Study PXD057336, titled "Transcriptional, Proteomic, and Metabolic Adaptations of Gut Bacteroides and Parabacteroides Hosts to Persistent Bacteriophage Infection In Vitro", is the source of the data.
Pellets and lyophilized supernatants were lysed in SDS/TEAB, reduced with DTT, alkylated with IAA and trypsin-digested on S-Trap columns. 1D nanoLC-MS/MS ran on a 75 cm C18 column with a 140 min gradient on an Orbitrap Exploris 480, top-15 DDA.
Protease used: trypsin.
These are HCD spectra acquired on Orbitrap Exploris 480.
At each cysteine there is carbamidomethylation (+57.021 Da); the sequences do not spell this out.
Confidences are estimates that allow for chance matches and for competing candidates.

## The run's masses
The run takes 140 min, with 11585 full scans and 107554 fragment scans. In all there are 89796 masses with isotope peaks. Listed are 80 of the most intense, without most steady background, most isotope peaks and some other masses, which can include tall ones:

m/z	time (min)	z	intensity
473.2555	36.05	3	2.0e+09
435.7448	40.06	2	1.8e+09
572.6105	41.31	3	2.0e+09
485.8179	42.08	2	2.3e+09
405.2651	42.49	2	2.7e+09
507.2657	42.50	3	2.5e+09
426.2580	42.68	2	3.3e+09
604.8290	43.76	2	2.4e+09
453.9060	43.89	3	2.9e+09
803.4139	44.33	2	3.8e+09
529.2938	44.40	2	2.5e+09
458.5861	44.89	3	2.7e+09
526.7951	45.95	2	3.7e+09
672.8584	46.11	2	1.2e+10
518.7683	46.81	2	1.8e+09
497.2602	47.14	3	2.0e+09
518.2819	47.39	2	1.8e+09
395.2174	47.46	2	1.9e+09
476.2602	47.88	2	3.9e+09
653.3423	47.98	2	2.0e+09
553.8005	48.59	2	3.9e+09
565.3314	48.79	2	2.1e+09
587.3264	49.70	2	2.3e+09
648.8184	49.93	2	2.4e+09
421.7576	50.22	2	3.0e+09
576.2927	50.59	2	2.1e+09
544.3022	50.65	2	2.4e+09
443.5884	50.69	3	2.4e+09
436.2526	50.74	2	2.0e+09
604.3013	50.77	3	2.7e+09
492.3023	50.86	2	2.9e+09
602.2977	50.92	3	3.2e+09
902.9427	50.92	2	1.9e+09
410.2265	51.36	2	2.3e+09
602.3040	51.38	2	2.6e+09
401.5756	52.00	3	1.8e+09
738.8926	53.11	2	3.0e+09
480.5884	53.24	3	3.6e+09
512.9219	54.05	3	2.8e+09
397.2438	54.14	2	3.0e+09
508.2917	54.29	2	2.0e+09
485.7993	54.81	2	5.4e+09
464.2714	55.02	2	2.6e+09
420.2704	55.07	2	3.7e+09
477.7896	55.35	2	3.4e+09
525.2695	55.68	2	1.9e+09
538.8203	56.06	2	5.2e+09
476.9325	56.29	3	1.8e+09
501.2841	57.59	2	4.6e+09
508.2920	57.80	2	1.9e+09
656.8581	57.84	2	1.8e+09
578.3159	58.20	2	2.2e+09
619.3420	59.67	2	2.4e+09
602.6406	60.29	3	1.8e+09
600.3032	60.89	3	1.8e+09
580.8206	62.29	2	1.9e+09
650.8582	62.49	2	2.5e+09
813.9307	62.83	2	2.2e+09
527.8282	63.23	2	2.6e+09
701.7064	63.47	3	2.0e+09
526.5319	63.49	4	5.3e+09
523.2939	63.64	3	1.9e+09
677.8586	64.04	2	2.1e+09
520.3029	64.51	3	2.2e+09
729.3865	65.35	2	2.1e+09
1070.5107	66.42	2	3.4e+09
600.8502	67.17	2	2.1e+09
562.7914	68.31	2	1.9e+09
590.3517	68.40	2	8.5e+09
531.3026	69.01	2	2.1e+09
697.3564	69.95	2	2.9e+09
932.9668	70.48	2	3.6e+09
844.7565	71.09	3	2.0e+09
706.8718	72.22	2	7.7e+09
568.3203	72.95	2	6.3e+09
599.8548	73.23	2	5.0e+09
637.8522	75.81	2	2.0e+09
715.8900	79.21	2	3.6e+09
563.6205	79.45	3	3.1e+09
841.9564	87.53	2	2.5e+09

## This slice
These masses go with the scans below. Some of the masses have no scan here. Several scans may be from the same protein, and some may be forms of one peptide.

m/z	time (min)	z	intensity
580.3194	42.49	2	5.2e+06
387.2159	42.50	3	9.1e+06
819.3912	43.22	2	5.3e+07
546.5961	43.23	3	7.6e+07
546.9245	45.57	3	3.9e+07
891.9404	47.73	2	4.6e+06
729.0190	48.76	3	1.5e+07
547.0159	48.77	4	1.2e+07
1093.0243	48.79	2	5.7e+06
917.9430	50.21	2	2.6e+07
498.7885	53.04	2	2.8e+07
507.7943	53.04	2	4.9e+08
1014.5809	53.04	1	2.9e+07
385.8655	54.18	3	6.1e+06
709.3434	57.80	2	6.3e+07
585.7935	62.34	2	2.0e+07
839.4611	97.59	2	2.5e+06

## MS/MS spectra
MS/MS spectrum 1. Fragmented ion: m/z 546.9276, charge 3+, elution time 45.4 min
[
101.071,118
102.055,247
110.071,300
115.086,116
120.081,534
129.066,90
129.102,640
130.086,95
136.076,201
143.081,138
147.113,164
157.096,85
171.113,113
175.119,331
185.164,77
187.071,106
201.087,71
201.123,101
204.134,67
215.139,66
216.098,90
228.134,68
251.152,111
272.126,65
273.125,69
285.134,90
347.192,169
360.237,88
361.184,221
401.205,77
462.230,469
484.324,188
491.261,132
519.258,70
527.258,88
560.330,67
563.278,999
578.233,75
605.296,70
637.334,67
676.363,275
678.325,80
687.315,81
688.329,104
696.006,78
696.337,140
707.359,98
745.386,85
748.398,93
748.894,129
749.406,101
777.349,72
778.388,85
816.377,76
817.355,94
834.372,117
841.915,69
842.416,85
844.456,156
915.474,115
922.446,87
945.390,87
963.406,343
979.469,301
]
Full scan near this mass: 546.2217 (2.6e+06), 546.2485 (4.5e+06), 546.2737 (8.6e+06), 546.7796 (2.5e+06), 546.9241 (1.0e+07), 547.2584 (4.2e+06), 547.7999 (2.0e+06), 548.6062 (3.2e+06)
Labelled peaks: 175.119 y1 +R, 361.184 y3 +AD, 462.230 y4 +T, 563.278 y5 +T, 676.363 y6 +I, 605.296 b5, 777.349 b7 +GD, 834.372 b8 +G, 963.406 b9 +E, 273.125 y2-NH3, 945.390 b9-H2O, 272.126 internal VN(+0.98)G, 401.205 internal GEIT, 102.055 E immonium, 120.081 F immonium
Candidates:
1. FKDVN(+0.98)GDGEITTADR - probable
Source protein: TonB-dependent receptor plug domain protein (HMPREF2531_04563, A0A139KUR8, Bacteroides intestinalis)

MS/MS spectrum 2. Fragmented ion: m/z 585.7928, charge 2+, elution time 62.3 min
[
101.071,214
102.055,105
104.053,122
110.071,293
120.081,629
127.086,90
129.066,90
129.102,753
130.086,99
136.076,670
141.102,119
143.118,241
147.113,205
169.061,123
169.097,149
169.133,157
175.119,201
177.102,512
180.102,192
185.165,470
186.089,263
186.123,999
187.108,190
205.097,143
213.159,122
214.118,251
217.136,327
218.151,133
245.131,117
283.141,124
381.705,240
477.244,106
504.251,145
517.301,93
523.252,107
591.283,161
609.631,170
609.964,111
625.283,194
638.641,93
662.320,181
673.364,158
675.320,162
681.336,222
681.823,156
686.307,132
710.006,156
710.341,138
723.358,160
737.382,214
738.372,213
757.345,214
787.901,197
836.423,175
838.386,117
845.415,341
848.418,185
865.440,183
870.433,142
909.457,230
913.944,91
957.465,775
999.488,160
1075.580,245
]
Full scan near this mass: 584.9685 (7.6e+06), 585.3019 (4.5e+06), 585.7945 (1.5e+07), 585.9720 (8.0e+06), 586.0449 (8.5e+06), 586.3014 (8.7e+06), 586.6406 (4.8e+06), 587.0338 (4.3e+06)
Labelled peaks: 147.113 y1 +K, 523.252 y4 +NFD, 686.307 y5 +Y, 757.345 y6 +A, 870.433 y7 +L, 957.465 y8 +S, 214.118 b2 +NV, 129.102 y1-H2O, 130.086 y1-NH3, 283.141 b3-H2O, 186.123 a2, 120.081 F immonium, 136.076 Y immonium
Candidates:
1. NVSLAYNFDK - secure
Source protein: TonB-dependent receptor plug domain protein (HMPREF2531_04563, A0A139KUR8, Bacteroides intestinalis)
Further peaks fit a co-eluting peptide: GFANKYPIQGYALDAK (3+), giving 205.097 b2, 218.151 y2, 517.301 y5, 681.336 b6, 737.382 y7, 865.440 y8, 1075.580 y10

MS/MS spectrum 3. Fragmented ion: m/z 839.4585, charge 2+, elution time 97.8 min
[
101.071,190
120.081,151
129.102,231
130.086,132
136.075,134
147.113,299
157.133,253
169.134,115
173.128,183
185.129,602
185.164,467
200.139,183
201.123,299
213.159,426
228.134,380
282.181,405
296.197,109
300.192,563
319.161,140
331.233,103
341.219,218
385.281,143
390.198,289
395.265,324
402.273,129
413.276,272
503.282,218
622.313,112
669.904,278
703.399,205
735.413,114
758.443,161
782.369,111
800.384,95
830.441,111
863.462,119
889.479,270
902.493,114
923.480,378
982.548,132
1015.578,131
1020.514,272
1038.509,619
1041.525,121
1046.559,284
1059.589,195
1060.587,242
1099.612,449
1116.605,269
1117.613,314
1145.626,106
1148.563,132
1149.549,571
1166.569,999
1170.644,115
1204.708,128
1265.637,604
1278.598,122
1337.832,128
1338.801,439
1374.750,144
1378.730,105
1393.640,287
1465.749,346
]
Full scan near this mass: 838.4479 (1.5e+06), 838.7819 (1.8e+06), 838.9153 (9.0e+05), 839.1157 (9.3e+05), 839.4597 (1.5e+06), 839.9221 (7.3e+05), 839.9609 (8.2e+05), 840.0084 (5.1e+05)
Labelled peaks: 147.113 y1 +K, 319.161 y3 +GD, 390.198 y4 +A, 503.282 y5 +I, 703.399 y7 +SI, 923.480 y9 +GY, 1038.509 y10 +D, 1166.569 y11 +Q, 1265.637 y12 +V, 1378.730 y13 +L, 1465.749 y14 +S, 213.159 b2 +VL, 300.192 b3 +S, 413.276 b4 +L, 129.102 y1-H2O, 130.086 y1-NH3, 1148.563 y11-H2O, 1149.549 y11-NH3, 282.181 b3-H2O, 395.265 b4-H2O, 185.164 a2, 385.281 a4, 173.128 internal LS-CO, 200.139 internal VQ-CO, 201.123 internal LS, 228.134 internal VQ, 341.219 internal LVQ, 101.071 Q immonium, 136.075 Y immonium
Candidates:
1. VLSLVQDGYSIIAGDK - secure
Source protein: TonB-dependent receptor plug domain protein (HMPREF2531_04563, A0A139KUR8, Bacteroides intestinalis)
Further peaks fit a co-eluting peptide: LAVDEEMMNEIAAIK (2+), giving 185.129 b2, 331.233 y3, 402.273 y4, 758.443 y7, 889.479 y8, 1278.598 y11, 1393.640 y12

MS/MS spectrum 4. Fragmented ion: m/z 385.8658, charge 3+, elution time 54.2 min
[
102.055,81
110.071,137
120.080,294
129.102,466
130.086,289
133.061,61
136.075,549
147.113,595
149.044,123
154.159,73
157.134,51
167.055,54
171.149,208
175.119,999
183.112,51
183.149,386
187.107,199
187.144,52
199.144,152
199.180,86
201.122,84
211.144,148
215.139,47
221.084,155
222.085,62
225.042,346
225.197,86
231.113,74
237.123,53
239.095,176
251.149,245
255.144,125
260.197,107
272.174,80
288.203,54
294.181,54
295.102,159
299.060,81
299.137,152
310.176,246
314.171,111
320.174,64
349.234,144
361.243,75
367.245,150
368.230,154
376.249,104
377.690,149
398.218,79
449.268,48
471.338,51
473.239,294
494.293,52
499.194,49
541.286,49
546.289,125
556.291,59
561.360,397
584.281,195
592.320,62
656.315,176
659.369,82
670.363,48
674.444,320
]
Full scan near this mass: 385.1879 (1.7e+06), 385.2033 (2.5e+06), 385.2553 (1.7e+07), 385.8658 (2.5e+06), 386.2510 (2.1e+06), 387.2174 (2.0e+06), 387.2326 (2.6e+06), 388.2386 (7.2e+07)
Labelled peaks: 147.113 y1 +K, 310.176 y2 +Y, 473.239 y3 +Y, 237.123 y3++, 251.149 b2 +LH, 398.218 b3 +F, 584.281 b5 +EG, 129.102 y1-H2O, 130.086 y1-NH3, 102.055 E immonium, 110.071 H immonium, 120.080 F immonium, 136.075 Y immonium
Candidates:
1. LHFEGVYYK - secure
Source protein: TonB-dependent receptor plug domain protein (HMPREF2531_04563, A0A139KUR8, Bacteroides intestinalis)

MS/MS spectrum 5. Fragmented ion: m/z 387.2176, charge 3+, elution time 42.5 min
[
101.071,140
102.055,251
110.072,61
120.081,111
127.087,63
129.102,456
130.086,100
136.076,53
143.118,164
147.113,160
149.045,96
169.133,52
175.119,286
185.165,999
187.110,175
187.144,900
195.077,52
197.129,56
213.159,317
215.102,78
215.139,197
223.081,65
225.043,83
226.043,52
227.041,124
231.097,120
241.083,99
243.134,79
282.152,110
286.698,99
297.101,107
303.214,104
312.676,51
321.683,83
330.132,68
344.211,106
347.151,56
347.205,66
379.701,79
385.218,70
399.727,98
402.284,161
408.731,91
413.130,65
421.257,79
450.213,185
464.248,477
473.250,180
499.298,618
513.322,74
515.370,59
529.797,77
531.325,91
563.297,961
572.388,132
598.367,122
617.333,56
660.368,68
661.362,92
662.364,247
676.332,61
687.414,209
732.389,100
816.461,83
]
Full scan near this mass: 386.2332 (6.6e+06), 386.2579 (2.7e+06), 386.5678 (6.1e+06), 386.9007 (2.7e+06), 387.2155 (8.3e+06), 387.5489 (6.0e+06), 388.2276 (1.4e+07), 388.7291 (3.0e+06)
Labelled peaks: 175.119 y1 +R, 303.214 y2 +K, 402.284 y3 +V, 515.370 y4 +L, 572.388 y5 +G, 286.698 y5++, 687.414 y6 +D, 344.211 y6++, 816.461 y7 +E, 408.731 y7++, 473.250 y8++ +E, 529.797 y9++ +L, 215.139 b2 +TL, 399.727 y7-H2O++, 464.248 y8-H2O++, 197.129 b2-H2O, 187.144 a2, 102.055 E immonium
Candidates:
1. TLEEDGLVKR - probable
Source protein: Transcriptional regulator (DW712_03835, A0A414LJ74, Bacteroides intestinalis)

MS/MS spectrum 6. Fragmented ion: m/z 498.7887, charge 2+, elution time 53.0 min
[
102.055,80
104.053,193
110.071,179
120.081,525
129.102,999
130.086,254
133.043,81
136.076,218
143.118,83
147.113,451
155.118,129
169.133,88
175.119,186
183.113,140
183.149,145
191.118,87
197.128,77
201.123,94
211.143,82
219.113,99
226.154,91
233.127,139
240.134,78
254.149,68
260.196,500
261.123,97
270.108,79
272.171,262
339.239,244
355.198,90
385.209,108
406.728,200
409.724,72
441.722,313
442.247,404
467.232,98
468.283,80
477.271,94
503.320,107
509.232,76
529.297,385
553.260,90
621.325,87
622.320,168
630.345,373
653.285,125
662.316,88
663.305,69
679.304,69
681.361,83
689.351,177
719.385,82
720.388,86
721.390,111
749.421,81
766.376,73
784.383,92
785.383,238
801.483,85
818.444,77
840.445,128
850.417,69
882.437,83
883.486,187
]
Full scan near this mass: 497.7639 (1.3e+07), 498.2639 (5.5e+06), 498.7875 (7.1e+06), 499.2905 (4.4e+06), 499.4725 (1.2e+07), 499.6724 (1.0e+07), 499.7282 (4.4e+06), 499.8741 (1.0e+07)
Labelled peaks: 147.113 y1 +K, 260.196 y2 +L, 529.297 y5 +PGD, 630.345 y6 +T, 406.728 y8++ +T(-18.01)V, 883.486 y9 +A, 442.247 y9++, 468.283 b5, 129.102 y1-H2O, 130.086 y1-NH3, 254.149 internal AT(-18.01)V, 270.108 internal PGD, 355.198 internal AT(-18.01)VT
Candidates:
1. LAT(-18.01)VTPGDLK - probable
Source protein: TonB-dependent receptor plug domain protein (HMPREF2531_04563, A0A139KUR8, Bacteroides intestinalis)

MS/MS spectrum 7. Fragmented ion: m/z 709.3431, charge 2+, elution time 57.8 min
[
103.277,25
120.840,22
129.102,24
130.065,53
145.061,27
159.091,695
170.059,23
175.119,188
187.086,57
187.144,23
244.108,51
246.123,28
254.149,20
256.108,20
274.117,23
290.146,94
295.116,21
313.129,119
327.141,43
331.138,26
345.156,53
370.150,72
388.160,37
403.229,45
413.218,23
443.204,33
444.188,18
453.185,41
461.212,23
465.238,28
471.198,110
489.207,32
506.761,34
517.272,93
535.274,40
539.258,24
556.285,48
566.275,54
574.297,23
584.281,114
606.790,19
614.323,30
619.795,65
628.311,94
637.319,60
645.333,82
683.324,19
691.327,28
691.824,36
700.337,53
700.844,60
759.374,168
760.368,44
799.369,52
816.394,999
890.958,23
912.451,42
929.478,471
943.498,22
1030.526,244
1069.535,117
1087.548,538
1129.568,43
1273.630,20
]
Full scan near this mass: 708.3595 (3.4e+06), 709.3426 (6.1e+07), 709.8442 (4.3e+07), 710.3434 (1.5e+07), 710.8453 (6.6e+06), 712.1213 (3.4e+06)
Labelled peaks: 175.119 y1 +R, 290.146 y2 +D, 403.229 y3 +L, 517.272 y4 +N, 645.333 y5 +Q, 759.374 y6 +N, 816.394 y7 +G, 929.478 y8 +L, 465.238 y8++, 1030.526 y9 +T, 1087.548 y10 +G, 1273.630 y11 +W, 637.319 y11++, 145.061 b2 +GS, 331.138 b3 +W, 388.160 b4 +G, 489.207 b5 +T, 799.369 y7-NH3, 912.451 y8-NH3, 506.761 y9-H2O++, 1069.535 y10-H2O, 535.274 y10-H2O++, 313.129 b3-H2O, 370.150 b4-H2O, 471.198 b5-H2O, 584.281 b6-H2O, 461.212 a5, 700.337 precursor-H2O++, 244.108 internal WG, 246.123 internal SW-CO, 256.108 internal SW-H2O, 274.117 internal SW, 345.156 internal WGT, 159.091 W immonium, 700.844 precursor-H2O++ isotope
Candidates:
1. GSWGTLGNQNLDR - secure
Source protein: TonB-dependent receptor plug domain protein (HMPREF2531_04563, A0A139KUR8, Bacteroides intestinalis)

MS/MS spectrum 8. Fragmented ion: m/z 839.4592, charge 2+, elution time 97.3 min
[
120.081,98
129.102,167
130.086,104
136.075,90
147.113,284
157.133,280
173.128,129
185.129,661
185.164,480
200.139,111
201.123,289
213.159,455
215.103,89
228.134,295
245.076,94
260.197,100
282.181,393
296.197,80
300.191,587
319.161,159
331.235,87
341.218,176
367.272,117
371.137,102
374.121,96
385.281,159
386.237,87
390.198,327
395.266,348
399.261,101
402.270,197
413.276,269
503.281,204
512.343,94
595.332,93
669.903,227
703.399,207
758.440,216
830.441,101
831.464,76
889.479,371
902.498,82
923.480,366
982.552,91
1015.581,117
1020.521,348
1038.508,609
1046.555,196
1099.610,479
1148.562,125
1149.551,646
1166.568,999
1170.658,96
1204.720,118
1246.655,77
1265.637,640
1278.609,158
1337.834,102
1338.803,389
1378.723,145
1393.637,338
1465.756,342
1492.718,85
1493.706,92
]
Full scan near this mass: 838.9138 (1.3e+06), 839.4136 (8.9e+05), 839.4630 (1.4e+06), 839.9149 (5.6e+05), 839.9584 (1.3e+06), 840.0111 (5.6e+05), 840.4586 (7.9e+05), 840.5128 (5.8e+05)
Same precursor as scan 3 and at about the same time. Recurring here: scan 3's y5, y7, y9, y10, y11, y12, y13 and y14.
Labelled peaks: 147.113 y1 +K, 319.161 y3 +GD, 390.198 y4 +A, 503.281 y5 +I, 703.399 y7 +SI, 923.480 y9 +GY, 1038.508 y10 +D, 1166.568 y11 +Q, 1265.637 y12 +V, 1378.723 y13 +L, 1465.756 y14 +S, 213.159 b2 +VL, 300.191 b3 +S, 413.276 b4 +L, 512.343 b5 +V, 129.102 y1-H2O, 130.086 y1-NH3, 1148.562 y11-H2O, 1149.551 y11-NH3, 282.181 b3-H2O, 395.266 b4-H2O, 185.164 a2, 385.281 a4, 173.128 internal LS-CO, 200.139 internal VQ-CO, 201.123 internal LS, 228.134 internal VQ, 341.218 internal LVQ, 136.075 Y immonium
Candidates:
1. VLSLVQDGYSIIAGDK - secure
Source protein: TonB-dependent receptor plug domain protein (HMPREF2531_04563, A0A139KUR8, Bacteroides intestinalis)
Further peaks fit a co-eluting peptide: LAVDEEMMNEIAAIK (2+), giving 185.129 b2, 260.197 y2, 331.235 y3, 402.270 y4, 758.440 y7, 889.479 y8, 1020.521 y9, 1278.609 y11, 1393.637 y12

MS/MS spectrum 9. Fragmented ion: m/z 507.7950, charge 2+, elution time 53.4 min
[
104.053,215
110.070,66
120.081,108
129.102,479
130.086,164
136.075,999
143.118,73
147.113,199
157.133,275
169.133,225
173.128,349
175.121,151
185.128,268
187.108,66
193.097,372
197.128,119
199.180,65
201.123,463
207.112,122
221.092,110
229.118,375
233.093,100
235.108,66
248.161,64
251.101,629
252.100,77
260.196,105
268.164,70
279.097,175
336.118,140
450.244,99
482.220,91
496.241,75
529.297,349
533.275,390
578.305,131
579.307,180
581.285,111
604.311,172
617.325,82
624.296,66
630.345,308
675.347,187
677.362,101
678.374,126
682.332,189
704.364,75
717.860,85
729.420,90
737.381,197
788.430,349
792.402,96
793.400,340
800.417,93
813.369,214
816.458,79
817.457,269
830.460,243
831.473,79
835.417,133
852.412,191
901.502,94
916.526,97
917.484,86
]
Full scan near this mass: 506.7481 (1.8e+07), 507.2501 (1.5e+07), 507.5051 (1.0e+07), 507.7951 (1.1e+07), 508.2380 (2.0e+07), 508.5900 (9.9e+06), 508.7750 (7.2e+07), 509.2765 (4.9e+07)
Compared with scan 6, this peptide measures about 18.01 Da heavier. Shared peaks include scan 6's y1, y2, y5 and y6. Moved by the same mass: that scan's y9 to 901.502.
Labelled peaks: 147.113 y1 +K, 260.196 y2 +L, 529.297 y5 +PGD, 630.345 y6 +T, 729.420 y7 +V, 830.460 y8 +T, 901.502 y9 +A, 185.128 b2 +LA, 129.102 y1-H2O, 130.086 y1-NH3, 268.164 b3-H2O, 737.381 b8-H2O, 157.133 a2
Candidates:
1. LATVTPGDLK - secure
Source protein: TonB-dependent receptor plug domain protein (HMPREF2531_04563, A0A139KUR8, Bacteroides intestinalis)
Further peaks fit a co-eluting peptide: VELAAPGMTK (2+), giving 229.118 b2, 248.161 y2, 533.275 y5, 604.311 y6, 675.347 y7, 788.430 y8

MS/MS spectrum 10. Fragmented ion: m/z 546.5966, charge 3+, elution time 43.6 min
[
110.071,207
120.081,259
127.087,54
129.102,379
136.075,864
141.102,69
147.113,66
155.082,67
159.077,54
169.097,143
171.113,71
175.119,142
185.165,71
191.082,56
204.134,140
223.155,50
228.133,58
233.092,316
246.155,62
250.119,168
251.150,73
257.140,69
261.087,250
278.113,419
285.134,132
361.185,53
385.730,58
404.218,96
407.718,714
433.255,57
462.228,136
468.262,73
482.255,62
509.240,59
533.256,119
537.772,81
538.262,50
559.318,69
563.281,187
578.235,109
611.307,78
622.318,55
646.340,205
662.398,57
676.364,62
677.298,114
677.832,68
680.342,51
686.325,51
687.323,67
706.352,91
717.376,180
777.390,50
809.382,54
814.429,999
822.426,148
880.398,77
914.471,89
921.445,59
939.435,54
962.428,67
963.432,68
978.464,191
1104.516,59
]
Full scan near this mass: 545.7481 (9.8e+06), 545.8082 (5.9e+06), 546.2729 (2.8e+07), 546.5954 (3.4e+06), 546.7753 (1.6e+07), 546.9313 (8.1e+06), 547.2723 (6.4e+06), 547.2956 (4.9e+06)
Relative to scan 1, this peptide measures about 0.99 Da lighter. The peaks in common include scan 1's y1, y3, y4, y5 and y6. Moved by the same mass: scan 1's b9 to 962.428.
Labelled peaks: 175.119 y1 +R, 361.185 y3 +AD, 462.228 y4 +T, 563.281 y5 +T, 676.364 y6 +I, 962.428 b9, 538.262 b10++ +I, 120.081 F immonium, 963.432 b9 isotope
Candidates:
1. FKDVNGDGEITTADR - probable
Source protein: TonB-dependent receptor plug domain protein (HMPREF2531_04563, A0A139KUR8, Bacteroides intestinalis)
Further peaks fit a co-eluting peptide: YNPALEAEGK (2+), giving 147.113 y1, 204.134 y2, 278.113 b2, 404.218 y4, 533.256 y5, 646.340 y6, 717.376 y7, 814.429 y8

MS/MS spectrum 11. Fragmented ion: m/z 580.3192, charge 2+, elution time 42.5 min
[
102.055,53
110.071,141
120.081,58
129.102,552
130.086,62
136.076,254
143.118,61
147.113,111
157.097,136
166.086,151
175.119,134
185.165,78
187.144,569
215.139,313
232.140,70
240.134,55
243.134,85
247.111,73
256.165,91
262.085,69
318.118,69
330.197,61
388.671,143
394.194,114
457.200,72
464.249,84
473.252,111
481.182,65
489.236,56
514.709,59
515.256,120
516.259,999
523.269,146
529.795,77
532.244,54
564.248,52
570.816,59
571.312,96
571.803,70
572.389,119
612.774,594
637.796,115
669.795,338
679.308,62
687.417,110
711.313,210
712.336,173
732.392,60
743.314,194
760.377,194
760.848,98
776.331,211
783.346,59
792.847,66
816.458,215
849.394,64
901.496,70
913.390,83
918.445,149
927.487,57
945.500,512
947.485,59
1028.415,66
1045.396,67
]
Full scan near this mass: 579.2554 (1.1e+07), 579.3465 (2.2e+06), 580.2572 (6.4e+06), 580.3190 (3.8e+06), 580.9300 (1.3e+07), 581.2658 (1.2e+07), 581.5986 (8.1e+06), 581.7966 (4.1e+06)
Same neutral mass as scan 5, in a different charge state and at about the same time. The peaks in common include that scan's b2, y1, y5, y6, y7, y8++ and y9++.
Labelled peaks: 175.119 y1 +R, 572.389 y5, 687.417 y6 +D, 816.458 y7 +E, 945.500 y8 +E, 473.252 y8++, 529.795 y9++ +L, 215.139 b2 +TL, 927.487 y8-H2O, 464.249 y8-H2O++, 187.144 a2, 571.312 precursor-H2O++, 571.803 precursor-NH3++, 102.055 E immonium
Candidates:
1. TLEEDGLVKR - secure
Source protein: Transcriptional regulator (DW712_03835, A0A414LJ74, Bacteroides intestinalis)
Further peaks fit a co-eluting peptide: GVVM(+15.99)NPVDHPM(+15.99)GGGEGR (3+), giving 157.097 b2, 232.140 y2, 256.165 b3, 532.244 y6, 776.331 y8, 913.390 y9, 1028.415 y10

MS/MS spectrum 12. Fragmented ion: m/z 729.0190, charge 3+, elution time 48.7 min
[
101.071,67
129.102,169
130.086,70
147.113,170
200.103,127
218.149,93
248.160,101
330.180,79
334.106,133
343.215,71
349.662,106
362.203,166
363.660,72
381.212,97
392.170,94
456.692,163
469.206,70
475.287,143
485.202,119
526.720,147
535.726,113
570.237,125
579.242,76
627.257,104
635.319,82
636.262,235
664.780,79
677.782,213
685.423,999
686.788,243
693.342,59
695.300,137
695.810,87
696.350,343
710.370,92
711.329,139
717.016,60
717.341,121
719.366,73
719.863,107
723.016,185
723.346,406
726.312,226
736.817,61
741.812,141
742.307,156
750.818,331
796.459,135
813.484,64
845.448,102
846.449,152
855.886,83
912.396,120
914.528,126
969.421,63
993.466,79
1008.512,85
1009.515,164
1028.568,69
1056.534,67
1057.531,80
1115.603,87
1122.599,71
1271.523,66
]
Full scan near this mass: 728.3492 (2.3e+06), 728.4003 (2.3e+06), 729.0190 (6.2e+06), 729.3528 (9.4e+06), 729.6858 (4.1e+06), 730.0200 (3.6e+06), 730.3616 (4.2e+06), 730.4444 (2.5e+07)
Labelled peaks: 147.113 y1 +K, 248.160 y2 +T, 362.203 y3 +N, 475.287 y4 +L, 685.423 y6 +PL, 343.215 y6++, 813.484 y7 +Q, 914.528 y8 +T, 1028.568 y9 +N, 1115.603 y10 +S, 726.312 b5, 363.660 b5++, 392.170 b6++ +G, 456.692 b7++ +E, 485.202 b8++ +G, 535.726 b9++ +T, 579.242 b10++ +S, 1271.523 b11 +N, 636.262 b11++, 686.788 b12++ +T, 750.818 b13++ +Q, 855.886 b15++ +PL, 129.102 y1-H2O, 130.086 y1-NH3, 796.459 y7-NH3, 693.342 y13-NH3++, 526.720 b9-H2O++, 570.237 b10-H2O++, 627.257 b11-H2O++, 677.782 b12-H2O++, 741.812 b13-H2O++, 742.307 b13-NH3++, 723.016 precursor-H2O+++, 723.346 precursor-NH3+++, 101.071 Q immonium
Candidates:
1. MDRWHGEGTSNTQPLLNTK - secure
Source protein: TonB-dependent receptor plug domain protein (HMPREF2531_04563, A0A139KUR8, Bacteroides intestinalis)

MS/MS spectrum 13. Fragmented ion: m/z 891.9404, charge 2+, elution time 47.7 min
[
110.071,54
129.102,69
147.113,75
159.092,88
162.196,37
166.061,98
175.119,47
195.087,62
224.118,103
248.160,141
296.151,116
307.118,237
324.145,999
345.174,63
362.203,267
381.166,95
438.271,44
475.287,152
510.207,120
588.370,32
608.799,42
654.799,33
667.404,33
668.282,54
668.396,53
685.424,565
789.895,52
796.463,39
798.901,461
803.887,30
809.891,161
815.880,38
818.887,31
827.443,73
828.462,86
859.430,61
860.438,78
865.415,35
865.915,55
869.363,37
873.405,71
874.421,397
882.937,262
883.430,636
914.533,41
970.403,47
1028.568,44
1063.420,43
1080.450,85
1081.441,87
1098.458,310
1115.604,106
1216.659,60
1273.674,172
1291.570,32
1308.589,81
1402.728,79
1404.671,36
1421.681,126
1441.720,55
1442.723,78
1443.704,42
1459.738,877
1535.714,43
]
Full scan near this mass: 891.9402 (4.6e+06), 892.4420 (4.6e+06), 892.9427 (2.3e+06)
Against scan 12, this peptide measures about 402.17 Da lighter. The peaks in common include that scan's y1, y2, y3, y4, y6, y8, y9 and y10. Shifted by that mass, divided by the ion's charge: that scan's b5 to 324.145 (b2 here), b15++ to 654.799 (b12++ here).
Labelled peaks: 147.113 y1 +K, 248.160 y2 +T, 362.203 y3 +N, 475.287 y4 +L, 588.370 y5 +L, 685.424 y6 +P, 914.533 y8 +TQ, 1028.568 y9 +N, 1115.604 y10 +S, 1216.659 y11 +T, 1273.674 y12 +G, 1402.728 y13 +E, 1459.738 y14 +G, 798.901 y15++ +H, 324.145 b2 +WH, 381.166 b3 +G, 510.207 b4 +E, 668.282 b6 +GT, 970.403 b9 +SNT, 1098.458 b10 +Q, 1308.589 b12 +PL, 654.799 b12++, 1421.681 b13 +L, 1535.714 b14 +N, 818.887 b15++ +T, 129.102 y1-H2O, 345.174 y3-NH3, 668.396 y6-NH3, 796.463 y7-NH3, 1441.720 y14-H2O, 1442.723 y14-NH3, 789.895 y15-H2O++, 1080.450 b10-H2O, 1081.441 b10-NH3, 1291.570 b12-NH3, 809.891 b15-H2O++, 296.151 a2, 882.937 precursor-H2O++, 883.430 precursor-NH3++, 195.087 internal HG, 438.271 internal PLLN, 110.071 H immonium, 159.092 W immonium
Candidates:
1. WHGEGTSNTQPLLNTK - secure
Source protein: TonB-dependent receptor plug domain protein (HMPREF2531_04563, A0A139KUR8, Bacteroides intestinalis)

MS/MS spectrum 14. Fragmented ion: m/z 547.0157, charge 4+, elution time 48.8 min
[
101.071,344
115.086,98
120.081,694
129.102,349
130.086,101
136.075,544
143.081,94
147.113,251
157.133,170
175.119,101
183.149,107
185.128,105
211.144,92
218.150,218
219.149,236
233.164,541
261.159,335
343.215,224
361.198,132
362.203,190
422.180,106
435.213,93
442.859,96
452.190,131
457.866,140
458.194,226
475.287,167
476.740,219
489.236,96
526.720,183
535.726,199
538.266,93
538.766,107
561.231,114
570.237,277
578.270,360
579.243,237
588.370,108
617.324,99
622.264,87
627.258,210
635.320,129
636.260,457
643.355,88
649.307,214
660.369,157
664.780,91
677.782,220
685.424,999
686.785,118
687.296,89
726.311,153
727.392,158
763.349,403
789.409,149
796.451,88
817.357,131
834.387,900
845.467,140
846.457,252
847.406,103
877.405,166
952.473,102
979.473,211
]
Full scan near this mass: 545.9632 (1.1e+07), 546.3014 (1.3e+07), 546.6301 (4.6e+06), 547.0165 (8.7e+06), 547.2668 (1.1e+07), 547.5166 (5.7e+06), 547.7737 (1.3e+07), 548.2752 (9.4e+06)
The same neutral mass as scan 12, at another charge and at about the same time. Shared peaks include that scan's b10++, b11++, b12++, y1, y3, y4, y6 and y6++.
Labelled peaks: 147.113 y1 +K, 362.203 y3 +NT, 475.287 y4 +L, 588.370 y5 +L, 685.424 y6 +P, 343.215 y6++, 726.311 b5, 535.726 b9++, 579.243 b10++ +S, 636.260 b11++ +N, 686.785 b12++ +T, 458.194 b12+++, 129.102 y1-H2O, 130.086 y1-NH3, 796.451 y7-NH3, 526.720 b9-H2O++, 570.237 b10-H2O++, 627.258 b11-H2O++, 677.782 b12-H2O++, 101.071 Q immonium
Candidates:
1. MDRWHGEGTSNTQPLLNTK - secure
Source protein: TonB-dependent receptor plug domain protein (HMPREF2531_04563, A0A139KUR8, Bacteroides intestinalis)
Further peaks fit a co-eluting peptide: FLANAGVCSR (2+), giving 175.119 y1, 261.159 b2, 422.180 y3, 578.270 y5, 649.307 y6, 763.349 y7, 834.387 y8

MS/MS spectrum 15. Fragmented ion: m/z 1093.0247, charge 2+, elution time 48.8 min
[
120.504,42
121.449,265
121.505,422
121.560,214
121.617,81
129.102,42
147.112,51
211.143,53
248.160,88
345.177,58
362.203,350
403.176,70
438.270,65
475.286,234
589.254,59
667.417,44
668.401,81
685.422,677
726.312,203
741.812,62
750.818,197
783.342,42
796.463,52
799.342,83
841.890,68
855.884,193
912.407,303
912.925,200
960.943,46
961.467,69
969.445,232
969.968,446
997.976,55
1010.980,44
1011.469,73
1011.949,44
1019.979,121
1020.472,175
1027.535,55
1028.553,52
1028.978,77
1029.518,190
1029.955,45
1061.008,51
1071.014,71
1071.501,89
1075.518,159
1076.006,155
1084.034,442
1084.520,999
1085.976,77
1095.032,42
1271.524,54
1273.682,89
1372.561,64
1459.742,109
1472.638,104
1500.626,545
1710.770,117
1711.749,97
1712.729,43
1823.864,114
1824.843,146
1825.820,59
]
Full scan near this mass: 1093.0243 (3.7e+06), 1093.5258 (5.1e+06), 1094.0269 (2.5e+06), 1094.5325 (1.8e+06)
Same neutral mass as scan 12, in a different charge state and at about the same time. Shared peaks include scan 12's b11, b13++, b15++, y1, y2, y3, y4 and y6.
Labelled peaks: 147.112 y1 +K, 248.160 y2 +T, 362.203 y3 +N, 475.286 y4 +L, 685.422 y6 +PL, 1273.682 y12, 1459.742 y14 +GE, 403.176 b3 +MDR, 589.254 b4 +W, 726.312 b5 +H, 783.342 b6 +G, 1271.524 b11, 1372.561 b12 +T, 1500.626 b13 +Q, 750.818 b13++, 799.342 b14++ +P, 1710.770 b15 +L, 855.884 b15++, 1823.864 b16 +L, 969.445 b17++ +N, 1019.979 b18++ +T, 129.102 y1-H2O, 345.177 y3-NH3, 667.417 y6-H2O, 668.401 y6-NH3, 796.463 y7-NH3, 961.467 y17-NH3++, 741.812 b13-H2O++, 960.943 b17-NH3++, 1010.980 b18-H2O++, 1011.469 b18-NH3++, 1472.638 a13, 1084.520 precursor-NH3++, 211.143 internal PL, 438.270 internal PLLN
Candidates:
1. MDRWHGEGTSNTQPLLNTK - secure
Source protein: TonB-dependent receptor plug domain protein (HMPREF2531_04563, A0A139KUR8, Bacteroides intestinalis)

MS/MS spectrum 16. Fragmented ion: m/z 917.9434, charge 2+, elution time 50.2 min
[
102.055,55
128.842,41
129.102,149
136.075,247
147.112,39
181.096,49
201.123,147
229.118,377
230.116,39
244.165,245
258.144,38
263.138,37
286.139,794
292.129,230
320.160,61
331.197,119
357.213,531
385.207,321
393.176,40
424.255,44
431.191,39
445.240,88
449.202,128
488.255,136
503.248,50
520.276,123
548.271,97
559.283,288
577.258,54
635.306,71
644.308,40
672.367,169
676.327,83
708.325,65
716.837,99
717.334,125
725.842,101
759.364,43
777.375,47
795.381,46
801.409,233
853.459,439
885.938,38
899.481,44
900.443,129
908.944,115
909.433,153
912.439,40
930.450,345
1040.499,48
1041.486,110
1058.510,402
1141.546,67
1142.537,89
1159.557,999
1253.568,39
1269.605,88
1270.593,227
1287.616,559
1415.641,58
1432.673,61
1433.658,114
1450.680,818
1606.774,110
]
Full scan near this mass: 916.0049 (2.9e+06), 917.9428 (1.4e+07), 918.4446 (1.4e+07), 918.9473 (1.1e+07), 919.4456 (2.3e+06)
Labelled peaks: 147.112 y1 +K, 244.165 y2 +P, 331.197 y3 +S, 445.240 y4 +N, 559.283 y5 +N, 672.367 y6 +I, 801.409 y7 +E, 930.450 y8 +E, 1058.510 y9 +Q, 1159.557 y10 +T, 1287.616 y11 +Q, 644.308 y11++, 1450.680 y12 +Y, 725.842 y12++, 1606.774 y14 +GV, 229.118 b2 +VE, 286.139 b3 +G, 385.207 b4 +V, 548.271 b5 +Y, 676.327 b6 +Q, 777.375 b7 +T, 129.102 y1-H2O, 912.439 y8-H2O, 1040.499 y9-H2O, 1041.486 y9-NH3, 1141.546 y10-H2O, 1142.537 y10-NH3, 1269.605 y11-H2O, 1270.593 y11-NH3, 635.306 y11-H2O++, 1432.673 y12-H2O, 1433.658 y12-NH3, 716.837 y12-H2O++, 717.334 y12-NH3++, 795.381 y14-NH3++, 759.364 b7-H2O, 201.123 a2, 258.144 a3, 357.213 a4, 520.276 a5, 908.944 precursor-H2O++, 909.433 precursor-NH3++, 263.138 internal VY, 292.129 internal YQ, 320.160 internal GVY, 393.176 internal YQT, 449.202 internal EGVY, 102.055 E immonium, 136.075 Y immonium
Candidates:
1. VEGVYQTQEEINNSPK - secure
Source protein: TonB-dependent receptor plug domain protein (HMPREF2531_04563, A0A139KUR8, Bacteroides intestinalis)

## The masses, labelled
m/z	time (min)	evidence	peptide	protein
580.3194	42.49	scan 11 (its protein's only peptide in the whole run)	TLEEDGLVKR	Transcriptional regulator (A0A414LJ74) (rests on one peptide)
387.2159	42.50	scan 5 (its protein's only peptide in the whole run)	TLEEDGLVKR	Transcriptional regulator (A0A414LJ74) (rests on one peptide)
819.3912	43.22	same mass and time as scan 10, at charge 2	FKDVNGDGEITTADR	TonB-dependent receptor plug domain protein (A0A139KUR8)
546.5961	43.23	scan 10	FKDVNGDGEITTADR	TonB-dependent receptor plug domain protein (A0A139KUR8)
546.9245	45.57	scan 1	FKDVN(+0.98)GDGEITTADR	TonB-dependent receptor plug domain protein (A0A139KUR8)
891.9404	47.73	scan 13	WHGEGTSNTQPLLNTK	TonB-dependent receptor plug domain protein (A0A139KUR8)
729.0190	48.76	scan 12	MDRWHGEGTSNTQPLLNTK	TonB-dependent receptor plug domain protein (A0A139KUR8)
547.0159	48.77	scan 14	MDRWHGEGTSNTQPLLNTK	TonB-dependent receptor plug domain protein (A0A139KUR8)
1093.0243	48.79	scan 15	MDRWHGEGTSNTQPLLNTK	TonB-dependent receptor plug domain protein (A0A139KUR8)
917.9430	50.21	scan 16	VEGVYQTQEEINNSPK	TonB-dependent receptor plug domain protein (A0A139KUR8)
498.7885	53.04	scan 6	LAT(-18.01)VTPGDLK	TonB-dependent receptor plug domain protein (A0A139KUR8)
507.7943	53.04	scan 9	LATVTPGDLK	TonB-dependent receptor plug domain protein (A0A139KUR8)
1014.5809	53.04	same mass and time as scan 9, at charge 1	LATVTPGDLK	TonB-dependent receptor plug domain protein (A0A139KUR8)
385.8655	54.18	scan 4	LHFEGVYYK	TonB-dependent receptor plug domain protein (A0A139KUR8)
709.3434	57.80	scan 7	GSWGTLGNQNLDR	TonB-dependent receptor plug domain protein (A0A139KUR8)
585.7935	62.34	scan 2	NVSLAYNFDK	TonB-dependent receptor plug domain protein (A0A139KUR8)
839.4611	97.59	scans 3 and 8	VLSLVQDGYSIIAGDK	TonB-dependent receptor plug domain protein (A0A139KUR8)

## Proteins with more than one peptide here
- Scans 1, 2, 3, 4, 6, 7, 8, 9, 10, 12, 13, 14, 15 and 16: 9 peptides of TonB-dependent receptor plug domain protein (HMPREF2531_04563, A0A139KUR8, Bacteroides intestinalis). These scans cover residues 634-646, 703-711, 770-785, 804-819, 822-846, 902-920 and 942-951 of its 1012 residues.